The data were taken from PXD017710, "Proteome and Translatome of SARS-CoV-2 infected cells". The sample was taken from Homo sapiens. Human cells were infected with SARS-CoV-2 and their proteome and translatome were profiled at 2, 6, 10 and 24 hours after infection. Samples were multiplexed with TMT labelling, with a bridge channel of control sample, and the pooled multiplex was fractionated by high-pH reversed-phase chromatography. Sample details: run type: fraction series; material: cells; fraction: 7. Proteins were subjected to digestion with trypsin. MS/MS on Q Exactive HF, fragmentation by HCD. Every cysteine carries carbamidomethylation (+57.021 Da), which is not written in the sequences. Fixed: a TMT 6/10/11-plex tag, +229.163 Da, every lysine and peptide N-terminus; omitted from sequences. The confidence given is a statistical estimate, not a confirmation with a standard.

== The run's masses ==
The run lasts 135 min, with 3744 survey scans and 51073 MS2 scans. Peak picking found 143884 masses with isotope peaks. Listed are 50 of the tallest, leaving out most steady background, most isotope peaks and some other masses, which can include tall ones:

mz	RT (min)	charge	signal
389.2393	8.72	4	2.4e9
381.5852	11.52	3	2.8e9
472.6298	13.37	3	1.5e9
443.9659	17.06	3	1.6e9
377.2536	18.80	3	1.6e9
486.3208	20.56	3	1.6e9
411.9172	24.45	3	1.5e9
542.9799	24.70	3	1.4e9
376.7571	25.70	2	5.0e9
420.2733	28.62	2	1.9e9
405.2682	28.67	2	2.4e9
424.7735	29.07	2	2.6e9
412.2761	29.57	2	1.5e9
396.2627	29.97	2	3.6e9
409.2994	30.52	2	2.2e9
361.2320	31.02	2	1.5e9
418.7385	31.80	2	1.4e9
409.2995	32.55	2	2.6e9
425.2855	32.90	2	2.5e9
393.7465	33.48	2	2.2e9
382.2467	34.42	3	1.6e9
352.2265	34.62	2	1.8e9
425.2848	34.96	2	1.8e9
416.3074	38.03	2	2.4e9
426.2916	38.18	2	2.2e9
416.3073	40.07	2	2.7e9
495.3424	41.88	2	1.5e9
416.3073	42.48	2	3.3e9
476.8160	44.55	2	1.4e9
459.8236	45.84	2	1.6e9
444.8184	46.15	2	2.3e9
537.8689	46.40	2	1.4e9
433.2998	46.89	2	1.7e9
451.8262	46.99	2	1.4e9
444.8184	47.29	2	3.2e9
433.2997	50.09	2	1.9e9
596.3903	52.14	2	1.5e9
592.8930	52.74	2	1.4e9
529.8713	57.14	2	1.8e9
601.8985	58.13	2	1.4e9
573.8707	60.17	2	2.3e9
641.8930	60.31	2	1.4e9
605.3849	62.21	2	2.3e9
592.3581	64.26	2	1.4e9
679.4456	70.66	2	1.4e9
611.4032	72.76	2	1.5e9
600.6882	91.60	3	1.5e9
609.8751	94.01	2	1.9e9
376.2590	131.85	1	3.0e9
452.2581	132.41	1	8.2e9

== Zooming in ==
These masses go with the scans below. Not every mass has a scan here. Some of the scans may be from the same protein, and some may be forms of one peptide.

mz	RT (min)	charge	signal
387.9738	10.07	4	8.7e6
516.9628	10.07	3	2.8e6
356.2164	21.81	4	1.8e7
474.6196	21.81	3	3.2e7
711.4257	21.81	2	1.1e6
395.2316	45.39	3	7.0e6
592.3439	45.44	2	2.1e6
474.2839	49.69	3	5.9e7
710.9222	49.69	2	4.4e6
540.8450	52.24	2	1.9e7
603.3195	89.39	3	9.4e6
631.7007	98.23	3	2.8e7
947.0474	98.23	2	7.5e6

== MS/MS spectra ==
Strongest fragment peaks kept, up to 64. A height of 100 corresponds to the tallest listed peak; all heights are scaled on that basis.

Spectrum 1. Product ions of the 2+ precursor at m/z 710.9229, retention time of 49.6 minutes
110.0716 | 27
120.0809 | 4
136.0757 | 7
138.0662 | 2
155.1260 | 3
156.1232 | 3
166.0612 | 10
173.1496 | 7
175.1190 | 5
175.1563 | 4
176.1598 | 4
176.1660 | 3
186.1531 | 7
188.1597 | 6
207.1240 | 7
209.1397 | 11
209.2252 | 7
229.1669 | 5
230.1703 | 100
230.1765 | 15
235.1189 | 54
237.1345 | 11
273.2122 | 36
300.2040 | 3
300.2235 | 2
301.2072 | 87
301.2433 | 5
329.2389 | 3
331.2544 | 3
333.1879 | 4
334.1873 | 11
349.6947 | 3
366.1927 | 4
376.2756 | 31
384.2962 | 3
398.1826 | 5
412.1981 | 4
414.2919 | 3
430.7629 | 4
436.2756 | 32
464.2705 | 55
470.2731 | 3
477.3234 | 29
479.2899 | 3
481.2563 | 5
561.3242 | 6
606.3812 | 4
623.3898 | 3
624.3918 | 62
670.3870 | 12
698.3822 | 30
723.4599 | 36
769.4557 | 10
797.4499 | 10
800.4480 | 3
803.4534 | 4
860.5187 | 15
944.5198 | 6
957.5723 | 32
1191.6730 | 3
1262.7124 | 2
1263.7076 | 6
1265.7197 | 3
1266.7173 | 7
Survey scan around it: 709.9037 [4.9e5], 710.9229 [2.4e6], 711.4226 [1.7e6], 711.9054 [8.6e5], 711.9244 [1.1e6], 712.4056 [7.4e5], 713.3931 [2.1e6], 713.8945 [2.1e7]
Best hit: AYPHVFTK
Match confidence: near certain, 99%
Alternative assignments: n/a
Source protein: Cytochrome b-c1 complex subunit 8 (UQCRQ, O14949)
Peak labels: 376.28 y1, 477.32 y2, 624.39 y3, 723.46 y4, 860.52 y5, 430.76 y5^2, 957.57 y6, 479.29 y6^2, 301.21 b1, 464.27 b2, 561.32 b3, 698.38 b4, 349.69 b4^2, 797.45 b5, 944.52 b6, 606.38 y3-H2O, 273.21 a1, 436.28 a2, 670.39 a4, 769.46 a5, 207.12 PH-CO internal, 209.14 HV-CO internal, 235.12 PH internal, 237.13 HV internal, 334.19 PHV internal, 398.18 YPH internal, 481.26 PHVF internal, 110.07 imm. H, 120.08 imm. F, 136.08 imm. Y, 230.17 tag ion

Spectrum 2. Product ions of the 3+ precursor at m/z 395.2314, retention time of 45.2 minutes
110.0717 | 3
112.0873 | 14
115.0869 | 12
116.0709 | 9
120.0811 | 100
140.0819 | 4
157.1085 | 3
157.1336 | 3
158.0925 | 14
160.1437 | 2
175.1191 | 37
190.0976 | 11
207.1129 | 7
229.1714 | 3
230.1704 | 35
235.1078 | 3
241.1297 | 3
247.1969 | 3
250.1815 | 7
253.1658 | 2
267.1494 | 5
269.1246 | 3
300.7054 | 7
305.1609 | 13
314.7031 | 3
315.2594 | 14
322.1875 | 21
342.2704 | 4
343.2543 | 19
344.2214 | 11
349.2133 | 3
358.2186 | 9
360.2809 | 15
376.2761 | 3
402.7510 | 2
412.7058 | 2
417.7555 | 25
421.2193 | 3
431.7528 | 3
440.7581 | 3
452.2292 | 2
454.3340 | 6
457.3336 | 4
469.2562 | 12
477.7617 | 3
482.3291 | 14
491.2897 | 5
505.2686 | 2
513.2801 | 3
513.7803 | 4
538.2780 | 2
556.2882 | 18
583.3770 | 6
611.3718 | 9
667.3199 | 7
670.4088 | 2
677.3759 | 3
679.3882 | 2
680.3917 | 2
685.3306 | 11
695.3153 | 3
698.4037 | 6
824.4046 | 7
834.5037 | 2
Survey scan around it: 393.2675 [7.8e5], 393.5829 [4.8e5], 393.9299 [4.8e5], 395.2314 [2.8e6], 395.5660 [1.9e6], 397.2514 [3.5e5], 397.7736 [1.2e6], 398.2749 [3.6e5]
Best hit: IRESFFR
Match confidence: near certain, 99%
Alternative assignments: n/a
Source protein: Cytochrome b-c1 complex subunit 8 (UQCRQ, O14949)
Peak labels: 175.12 y1, 322.19 y2, 469.26 y3, 556.29 y4, 685.33 y5, 421.22 y6^2, 343.25 b1, 250.18 b2^2, 314.70 b3^2, 358.22 b4^2, 431.75 b5^2, 157.11 y1-H2O, 158.09 y1-NH3, 305.16 y2-NH3, 452.23 y3-NH3, 538.28 y4-H2O, 667.32 y5-H2O, 824.40 y6-NH3, 412.71 y6-NH3^2, 482.33 b2-NH3, 611.37 b3-NH3, 698.40 b4-NH3, 349.21 b4-H2O^2, 315.26 a1, 207.11 SF-CO internal, 235.11 SF internal, 112.09 imm. R-NH3, 120.08 imm. F, 230.17 tag ion

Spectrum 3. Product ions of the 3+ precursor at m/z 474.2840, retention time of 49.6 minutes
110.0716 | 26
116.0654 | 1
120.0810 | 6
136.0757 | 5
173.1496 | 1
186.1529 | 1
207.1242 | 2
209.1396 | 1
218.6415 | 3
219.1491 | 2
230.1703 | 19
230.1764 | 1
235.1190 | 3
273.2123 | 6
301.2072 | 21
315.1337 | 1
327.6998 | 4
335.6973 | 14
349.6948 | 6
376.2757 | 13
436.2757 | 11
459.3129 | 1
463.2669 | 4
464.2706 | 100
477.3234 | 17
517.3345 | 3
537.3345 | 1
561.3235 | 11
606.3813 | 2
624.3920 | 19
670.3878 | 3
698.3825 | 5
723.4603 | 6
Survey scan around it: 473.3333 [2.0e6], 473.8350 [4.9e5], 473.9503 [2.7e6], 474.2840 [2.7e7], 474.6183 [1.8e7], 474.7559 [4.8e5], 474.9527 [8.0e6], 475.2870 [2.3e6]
Same neutral mass as scan 1, at another charge and at about the same time. Shared peaks include that scan's b2, b3, b4, b4^2, y1, y2, y3 and y4.
Best hit: AYPHVFTK
Match confidence: near certain, 99%
Alternative assignments: n/a
Source protein: Cytochrome b-c1 complex subunit 8 (UQCRQ, O14949)
Peak labels: 376.28 y1, 477.32 y2, 624.39 y3, 723.46 y4, 301.21 b1, 464.27 b2, 561.32 b3, 698.38 b4, 349.69 b4^2, 459.31 y2-H2O, 606.38 y3-H2O, 273.21 a1, 436.28 a2, 670.39 a4, 207.12 PH-CO internal, 235.12 PH internal, 110.07 imm. H, 120.08 imm. F, 136.08 imm. Y, 230.17 tag ion

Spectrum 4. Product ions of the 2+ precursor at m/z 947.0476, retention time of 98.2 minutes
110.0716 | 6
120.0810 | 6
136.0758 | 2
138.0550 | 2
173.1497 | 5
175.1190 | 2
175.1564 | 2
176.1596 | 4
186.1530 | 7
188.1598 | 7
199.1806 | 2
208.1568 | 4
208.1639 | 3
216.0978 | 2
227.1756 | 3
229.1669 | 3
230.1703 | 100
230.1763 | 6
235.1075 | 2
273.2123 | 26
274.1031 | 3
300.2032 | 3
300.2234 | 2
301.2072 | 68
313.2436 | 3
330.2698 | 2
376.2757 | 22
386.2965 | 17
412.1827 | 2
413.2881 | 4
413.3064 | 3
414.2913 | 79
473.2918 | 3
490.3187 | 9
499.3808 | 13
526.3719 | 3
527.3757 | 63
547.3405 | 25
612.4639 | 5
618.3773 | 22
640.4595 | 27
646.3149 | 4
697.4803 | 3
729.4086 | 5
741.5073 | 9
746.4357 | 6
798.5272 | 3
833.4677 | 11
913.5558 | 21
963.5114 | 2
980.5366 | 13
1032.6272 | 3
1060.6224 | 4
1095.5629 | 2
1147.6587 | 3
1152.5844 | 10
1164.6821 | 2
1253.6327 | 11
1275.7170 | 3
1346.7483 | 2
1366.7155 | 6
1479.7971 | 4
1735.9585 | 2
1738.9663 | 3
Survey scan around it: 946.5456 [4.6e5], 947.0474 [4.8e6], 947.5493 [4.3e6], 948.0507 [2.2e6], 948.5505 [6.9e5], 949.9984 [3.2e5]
Best hit: ALLLTGDFSQAGNK
Match confidence: near certain, 99%
Alternative assignments: n/a
Source protein: Large ribosomal subunit protein mL46 (MRPL46, Q9H2W6)
Peak labels: 376.28 y1, 490.32 y2, 547.34 y3, 618.38 y4, 746.44 y5, 833.47 y6, 980.54 y7, 1095.56 y8, 1152.58 y9, 1253.63 y10, 1366.72 y11, 1479.80 y12, 301.21 b1, 414.29 b2, 527.38 b3, 640.46 b4, 741.51 b5, 798.53 b6, 913.56 b7, 1060.62 b8, 1147.66 b9, 1275.72 b10, 1346.75 b11, 473.29 y2-NH3, 729.41 y5-NH3, 963.51 y7-NH3, 273.21 a1, 386.30 a2, 499.38 a3, 612.46 a4, 1032.63 a8, 199.18 LL-CO internal, 216.10 SQ internal, 227.18 LL internal, 235.11 FS internal, 274.10 TGD internal, 120.08 imm. F, 230.17 tag ion

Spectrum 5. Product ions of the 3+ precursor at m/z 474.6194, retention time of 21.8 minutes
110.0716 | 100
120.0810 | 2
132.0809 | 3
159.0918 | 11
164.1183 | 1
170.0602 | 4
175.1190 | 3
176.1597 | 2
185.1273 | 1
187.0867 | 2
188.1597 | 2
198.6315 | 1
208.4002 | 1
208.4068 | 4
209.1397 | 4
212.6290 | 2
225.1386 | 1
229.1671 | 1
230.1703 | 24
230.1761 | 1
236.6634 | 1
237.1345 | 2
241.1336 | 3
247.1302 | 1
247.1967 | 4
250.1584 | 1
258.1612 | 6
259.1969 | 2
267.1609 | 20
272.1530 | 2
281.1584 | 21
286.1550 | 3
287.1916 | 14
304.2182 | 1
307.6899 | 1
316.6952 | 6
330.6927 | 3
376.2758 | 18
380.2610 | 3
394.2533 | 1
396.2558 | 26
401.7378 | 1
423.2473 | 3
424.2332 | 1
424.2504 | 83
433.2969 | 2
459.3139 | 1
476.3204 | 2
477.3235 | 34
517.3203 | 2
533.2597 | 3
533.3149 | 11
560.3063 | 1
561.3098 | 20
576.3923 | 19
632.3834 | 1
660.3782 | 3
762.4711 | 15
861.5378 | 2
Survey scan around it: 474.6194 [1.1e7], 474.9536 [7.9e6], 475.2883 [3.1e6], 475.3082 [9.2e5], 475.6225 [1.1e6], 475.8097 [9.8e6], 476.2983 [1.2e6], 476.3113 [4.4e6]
Best hit: GHHVWVTK
Match confidence: near certain, 99%
Alternative assignments: n/a
Source protein: Large ribosomal subunit protein mL46 (MRPL46, Q9H2W6)
Peak labels: 376.28 y1, 477.32 y2, 576.39 y3, 762.47 y4, 861.54 y5, 287.19 b1, 424.25 b2, 212.63 b2^2, 561.31 b3, 281.16 b3^2, 660.38 b4, 330.69 b4^2, 459.31 y2-H2O, 272.15 b3-H2O^2, 259.20 a1, 396.26 a2, 533.31 a3, 632.38 a4, 209.14 HV-CO internal, 237.13 HV internal, 258.16 VW-CO internal, 286.16 VW internal, 110.07 imm. H, 159.09 imm. W, 230.17 tag ion

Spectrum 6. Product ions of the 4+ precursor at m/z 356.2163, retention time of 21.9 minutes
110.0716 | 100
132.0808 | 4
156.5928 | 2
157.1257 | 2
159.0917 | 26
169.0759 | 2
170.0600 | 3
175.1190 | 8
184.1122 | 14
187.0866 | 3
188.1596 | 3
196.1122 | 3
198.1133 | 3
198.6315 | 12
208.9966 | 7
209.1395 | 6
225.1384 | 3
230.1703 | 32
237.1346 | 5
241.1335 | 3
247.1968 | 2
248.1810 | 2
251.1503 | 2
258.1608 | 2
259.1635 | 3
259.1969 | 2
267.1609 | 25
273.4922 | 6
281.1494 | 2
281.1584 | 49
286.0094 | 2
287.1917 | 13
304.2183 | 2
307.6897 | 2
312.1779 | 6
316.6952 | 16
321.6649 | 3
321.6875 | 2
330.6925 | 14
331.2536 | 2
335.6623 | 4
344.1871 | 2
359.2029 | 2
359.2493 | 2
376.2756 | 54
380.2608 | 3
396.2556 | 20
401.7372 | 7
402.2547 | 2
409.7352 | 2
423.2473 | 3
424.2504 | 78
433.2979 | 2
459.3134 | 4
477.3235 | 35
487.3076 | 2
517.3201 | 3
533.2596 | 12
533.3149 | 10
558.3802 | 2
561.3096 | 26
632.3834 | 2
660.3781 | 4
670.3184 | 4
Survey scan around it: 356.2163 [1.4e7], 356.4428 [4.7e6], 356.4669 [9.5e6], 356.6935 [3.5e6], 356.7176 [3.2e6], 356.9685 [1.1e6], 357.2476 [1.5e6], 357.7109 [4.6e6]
Same neutral mass as scan 5, in a different charge state and at about the same time. The peaks in common include scan 5's b1, b2, b3, b3^2, b4, b4^2, y1 and y2.
Best hit: GHHVWVTK
Match confidence: near certain, 99%
Alternative assignments: n/a
Source protein: Large ribosomal subunit protein mL46 (MRPL46, Q9H2W6)
Peak labels: 376.28 y1, 477.32 y2, 287.19 b1, 424.25 b2, 561.31 b3, 281.16 b3^2, 660.38 b4, 330.69 b4^2, 359.25 y1-NH3, 459.31 y2-H2O, 558.38 y3-H2O, 321.69 b4-H2O^2, 259.20 a1, 396.26 a2, 533.31 a3, 632.38 a4, 209.14 HV-CO internal, 237.13 HV internal, 110.07 imm. H, 159.09 imm. W, 230.17 tag ion

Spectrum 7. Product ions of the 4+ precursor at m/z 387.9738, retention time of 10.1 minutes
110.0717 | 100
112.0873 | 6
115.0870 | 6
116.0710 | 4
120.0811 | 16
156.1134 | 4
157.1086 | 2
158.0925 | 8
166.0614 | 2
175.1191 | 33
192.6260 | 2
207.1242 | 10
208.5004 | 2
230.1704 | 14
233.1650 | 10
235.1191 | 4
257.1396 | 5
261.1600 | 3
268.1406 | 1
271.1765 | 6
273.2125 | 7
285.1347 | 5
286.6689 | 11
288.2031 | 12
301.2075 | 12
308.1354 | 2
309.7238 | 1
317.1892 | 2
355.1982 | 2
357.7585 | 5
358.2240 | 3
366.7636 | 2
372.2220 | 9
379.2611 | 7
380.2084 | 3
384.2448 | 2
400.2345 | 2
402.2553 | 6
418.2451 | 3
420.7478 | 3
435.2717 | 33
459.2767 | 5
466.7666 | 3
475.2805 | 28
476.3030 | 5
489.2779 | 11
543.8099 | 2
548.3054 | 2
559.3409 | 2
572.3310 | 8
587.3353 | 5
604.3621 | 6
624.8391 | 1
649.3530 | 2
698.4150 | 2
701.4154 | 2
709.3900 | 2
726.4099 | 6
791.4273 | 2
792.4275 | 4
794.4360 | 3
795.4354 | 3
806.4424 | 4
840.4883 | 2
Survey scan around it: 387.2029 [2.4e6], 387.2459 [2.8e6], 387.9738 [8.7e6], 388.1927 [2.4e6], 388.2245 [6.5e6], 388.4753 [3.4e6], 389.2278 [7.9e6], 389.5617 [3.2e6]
Best hit: ATGQRPHHFLR
Match confidence: near certain, 99%
Alternative assignments: n/a
Source protein: Tryptophan--tRNA ligase, cytoplasmic (WARS1, P23381)
Peak labels: 175.12 y1, 288.20 y2, 435.27 y3, 572.33 y4, 286.67 y4^2, 709.39 y5, 355.20 y5^2, 806.44 y6, 624.84 y10^2, 301.21 b1, 402.26 b2, 459.28 b3, 587.34 b4, 372.22 b5^2, 840.49 b6, 420.75 b6^2, 489.28 b7^2, 157.11 y1-H2O, 158.09 y1-NH3, 271.18 y2-NH3, 418.25 y3-NH3, 384.24 b2-H2O, 726.41 b5-NH3, 273.21 a1, 559.34 a4, 207.12 PH-CO internal, 233.17 FL-CO internal, 235.12 PH internal, 257.14 HF-CO internal, 261.16 FL internal, 285.13 HF internal, 110.07 imm. H, 112.09 imm. R-NH3, 120.08 imm. F, 230.17 tag ion

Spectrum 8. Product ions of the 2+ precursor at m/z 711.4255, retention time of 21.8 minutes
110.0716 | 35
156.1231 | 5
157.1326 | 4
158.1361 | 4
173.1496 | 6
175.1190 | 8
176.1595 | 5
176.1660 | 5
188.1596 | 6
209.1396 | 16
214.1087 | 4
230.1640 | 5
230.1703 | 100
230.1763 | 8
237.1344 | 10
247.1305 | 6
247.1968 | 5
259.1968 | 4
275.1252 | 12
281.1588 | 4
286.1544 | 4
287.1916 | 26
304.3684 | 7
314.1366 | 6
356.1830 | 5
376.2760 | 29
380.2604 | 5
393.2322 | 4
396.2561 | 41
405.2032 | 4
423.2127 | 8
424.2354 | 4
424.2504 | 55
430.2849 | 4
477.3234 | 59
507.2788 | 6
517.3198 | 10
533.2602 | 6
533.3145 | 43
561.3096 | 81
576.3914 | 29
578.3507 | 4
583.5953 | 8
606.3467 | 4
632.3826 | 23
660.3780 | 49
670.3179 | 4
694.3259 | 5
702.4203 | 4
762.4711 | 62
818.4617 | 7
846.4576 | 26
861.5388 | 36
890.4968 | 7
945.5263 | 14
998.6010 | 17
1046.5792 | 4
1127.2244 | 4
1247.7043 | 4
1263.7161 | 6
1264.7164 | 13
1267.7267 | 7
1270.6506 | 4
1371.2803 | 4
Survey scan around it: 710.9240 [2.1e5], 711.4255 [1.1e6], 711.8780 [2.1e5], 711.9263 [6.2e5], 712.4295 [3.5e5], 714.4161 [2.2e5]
Same neutral mass as scan 5, at another charge and at about the same time. Recurring here: scan 5's b2, b3, b4, y1, y2, y3, y4 and y5.
Best hit: GHHVWVTK
Match confidence: near certain, 99%
Alternative assignments: n/a
Source protein: Large ribosomal subunit protein mL46 (MRPL46, Q9H2W6)
Peak labels: 376.28 y1, 477.32 y2, 576.39 y3, 762.47 y4, 861.54 y5, 998.60 y6, 287.19 b1, 424.25 b2, 561.31 b3, 660.38 b4, 846.46 b5, 945.53 b6, 1046.58 b7, 259.20 a1, 396.26 a2, 533.31 a3, 632.38 a4, 818.46 a5, 702.42 prec-H2O^2, 209.14 HV-CO internal, 237.13 HV internal, 247.13 HH-CO internal, 275.13 HH internal, 286.15 VW internal, 423.21 HVW internal, 110.07 imm. H, 230.17 tag ion

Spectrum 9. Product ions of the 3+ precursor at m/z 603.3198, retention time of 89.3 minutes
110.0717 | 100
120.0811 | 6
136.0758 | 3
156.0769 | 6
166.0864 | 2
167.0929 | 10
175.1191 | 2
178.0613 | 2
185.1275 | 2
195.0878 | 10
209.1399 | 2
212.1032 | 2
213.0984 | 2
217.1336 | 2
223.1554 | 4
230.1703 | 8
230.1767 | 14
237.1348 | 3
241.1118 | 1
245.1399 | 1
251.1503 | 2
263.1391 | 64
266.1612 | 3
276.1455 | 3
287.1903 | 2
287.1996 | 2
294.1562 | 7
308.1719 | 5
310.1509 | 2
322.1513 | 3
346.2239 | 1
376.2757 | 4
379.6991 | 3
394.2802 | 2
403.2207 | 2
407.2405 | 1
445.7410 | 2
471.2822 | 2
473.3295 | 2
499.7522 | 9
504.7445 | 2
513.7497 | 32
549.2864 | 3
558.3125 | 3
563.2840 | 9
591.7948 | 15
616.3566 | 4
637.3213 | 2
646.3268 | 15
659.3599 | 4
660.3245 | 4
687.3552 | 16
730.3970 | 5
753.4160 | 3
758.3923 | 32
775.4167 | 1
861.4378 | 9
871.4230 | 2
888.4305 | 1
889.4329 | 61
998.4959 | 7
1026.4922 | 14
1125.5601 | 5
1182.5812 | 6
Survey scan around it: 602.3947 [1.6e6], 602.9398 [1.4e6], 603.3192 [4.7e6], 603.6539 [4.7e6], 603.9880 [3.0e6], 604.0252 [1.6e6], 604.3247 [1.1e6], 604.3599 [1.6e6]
Best hit: GPSSEAMHVGHLIPF
Match confidence: near certain, 99%
Alternative assignments: n/a
Source protein: Tryptophan--tRNA ligase, cytoplasmic (WARS1, P23381)
Peak labels: 166.09 y1, 263.14 y2, 287.19 b1, 471.28 b3, 558.31 b4, 687.36 b5, 758.39 b6, 889.43 b7, 1026.49 b8, 513.75 b8^2, 1125.56 b9, 563.28 b9^2, 1182.58 b10, 591.79 b10^2, 660.32 b11^2, 871.42 b7-H2O, 504.74 b8-H2O^2, 659.36 a5, 730.40 a6, 861.44 a7, 998.50 a8, 167.09 GH-CO internal, 195.09 GH internal, 209.14 HV-CO internal, 223.16 HL-CO internal, 237.13 HV internal, 251.15 HL internal, 294.16 HVG internal, 308.17 GHL internal, 407.24 VGHL internal, 110.07 imm. H, 120.08 imm. F, 230.17 tag ion

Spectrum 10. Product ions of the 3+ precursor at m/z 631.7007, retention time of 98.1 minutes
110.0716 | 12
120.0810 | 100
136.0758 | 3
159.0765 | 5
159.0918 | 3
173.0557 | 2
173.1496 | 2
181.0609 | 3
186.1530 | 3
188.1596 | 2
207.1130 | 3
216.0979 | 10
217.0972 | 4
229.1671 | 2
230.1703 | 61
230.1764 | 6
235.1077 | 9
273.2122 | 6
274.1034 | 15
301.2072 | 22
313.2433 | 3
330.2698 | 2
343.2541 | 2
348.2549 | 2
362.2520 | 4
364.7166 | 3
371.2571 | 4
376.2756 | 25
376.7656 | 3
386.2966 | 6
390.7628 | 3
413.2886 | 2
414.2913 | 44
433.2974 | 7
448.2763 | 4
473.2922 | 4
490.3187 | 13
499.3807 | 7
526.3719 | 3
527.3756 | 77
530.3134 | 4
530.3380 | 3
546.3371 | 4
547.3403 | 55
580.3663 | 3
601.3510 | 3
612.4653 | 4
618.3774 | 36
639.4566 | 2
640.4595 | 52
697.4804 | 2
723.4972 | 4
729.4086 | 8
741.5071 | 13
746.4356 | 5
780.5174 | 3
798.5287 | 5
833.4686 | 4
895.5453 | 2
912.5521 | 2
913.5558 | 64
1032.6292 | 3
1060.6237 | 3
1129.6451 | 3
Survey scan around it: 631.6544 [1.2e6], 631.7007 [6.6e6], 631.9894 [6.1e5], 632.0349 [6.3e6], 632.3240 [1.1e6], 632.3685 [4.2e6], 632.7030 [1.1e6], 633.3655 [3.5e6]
The same neutral mass as scan 4, at another charge and at about the same time. Recurring here: scan 4's b7, b8, y1, y2, y3, y4, y5 and y6.
Best hit: ALLLTGDFSQAGNK
Match confidence: near certain, 99%
Alternative assignments: n/a
Source protein: Large ribosomal subunit protein mL46 (MRPL46, Q9H2W6)
Peak labels: 376.28 y1, 490.32 y2, 547.34 y3, 618.38 y4, 746.44 y5, 833.47 y6, 301.21 b1, 414.29 b2, 527.38 b3, 640.46 b4, 741.51 b5, 798.53 b6, 913.56 b7, 1060.62 b8, 473.29 y2-NH3, 530.31 y3-NH3, 601.35 y4-NH3, 729.41 y5-NH3, 723.50 b5-H2O, 780.52 b6-H2O, 895.55 b7-H2O, 1129.65 b9-H2O, 273.21 a1, 386.30 a2, 499.38 a3, 612.47 a4, 1032.63 a8, 159.08 TG internal, 173.06 GD internal, 207.11 FS-CO internal, 216.10 SQ internal, 217.10 FS-H2O internal, 235.11 FS internal, 274.10 TGD internal, 120.08 imm. F, 230.17 tag ion

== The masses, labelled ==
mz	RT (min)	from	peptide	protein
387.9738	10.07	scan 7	ATGQRPHHFLR	WARS1
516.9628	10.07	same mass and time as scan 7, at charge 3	ATGQRPHHFLR	WARS1
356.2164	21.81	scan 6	GHHVWVTK	MRPL46
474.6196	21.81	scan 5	GHHVWVTK	MRPL46
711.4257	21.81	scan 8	GHHVWVTK	MRPL46
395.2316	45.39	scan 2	IRESFFR	UQCRQ
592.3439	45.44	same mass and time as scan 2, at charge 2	IRESFFR	UQCRQ
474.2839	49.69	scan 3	AYPHVFTK	UQCRQ
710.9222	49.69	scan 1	AYPHVFTK	UQCRQ
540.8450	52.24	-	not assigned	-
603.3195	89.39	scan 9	GPSSEAMHVGHLIPF	WARS1
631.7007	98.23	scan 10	ALLLTGDFSQAGNK	MRPL46
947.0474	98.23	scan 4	ALLLTGDFSQAGNK	MRPL46

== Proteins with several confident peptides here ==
- Scans 1, 2 and 3: 2 peptides of Cytochrome b-c1 complex subunit 8 (UQCRQ, O14949). These scans cover residues 26-33 and 42-48 of its 82 residues.
- Scans 4, 5, 6, 8 and 10: 2 peptides of Large ribosomal subunit protein mL46 (MRPL46, Q9H2W6). These scans cover residues 236-257 of its 279 residues.
- Scans 7 and 9: 2 peptides of Tryptophan--tRNA ligase, cytoplasmic (WARS1, P23381). These scans cover residues 123-133 and 163-177 of its 471 residues.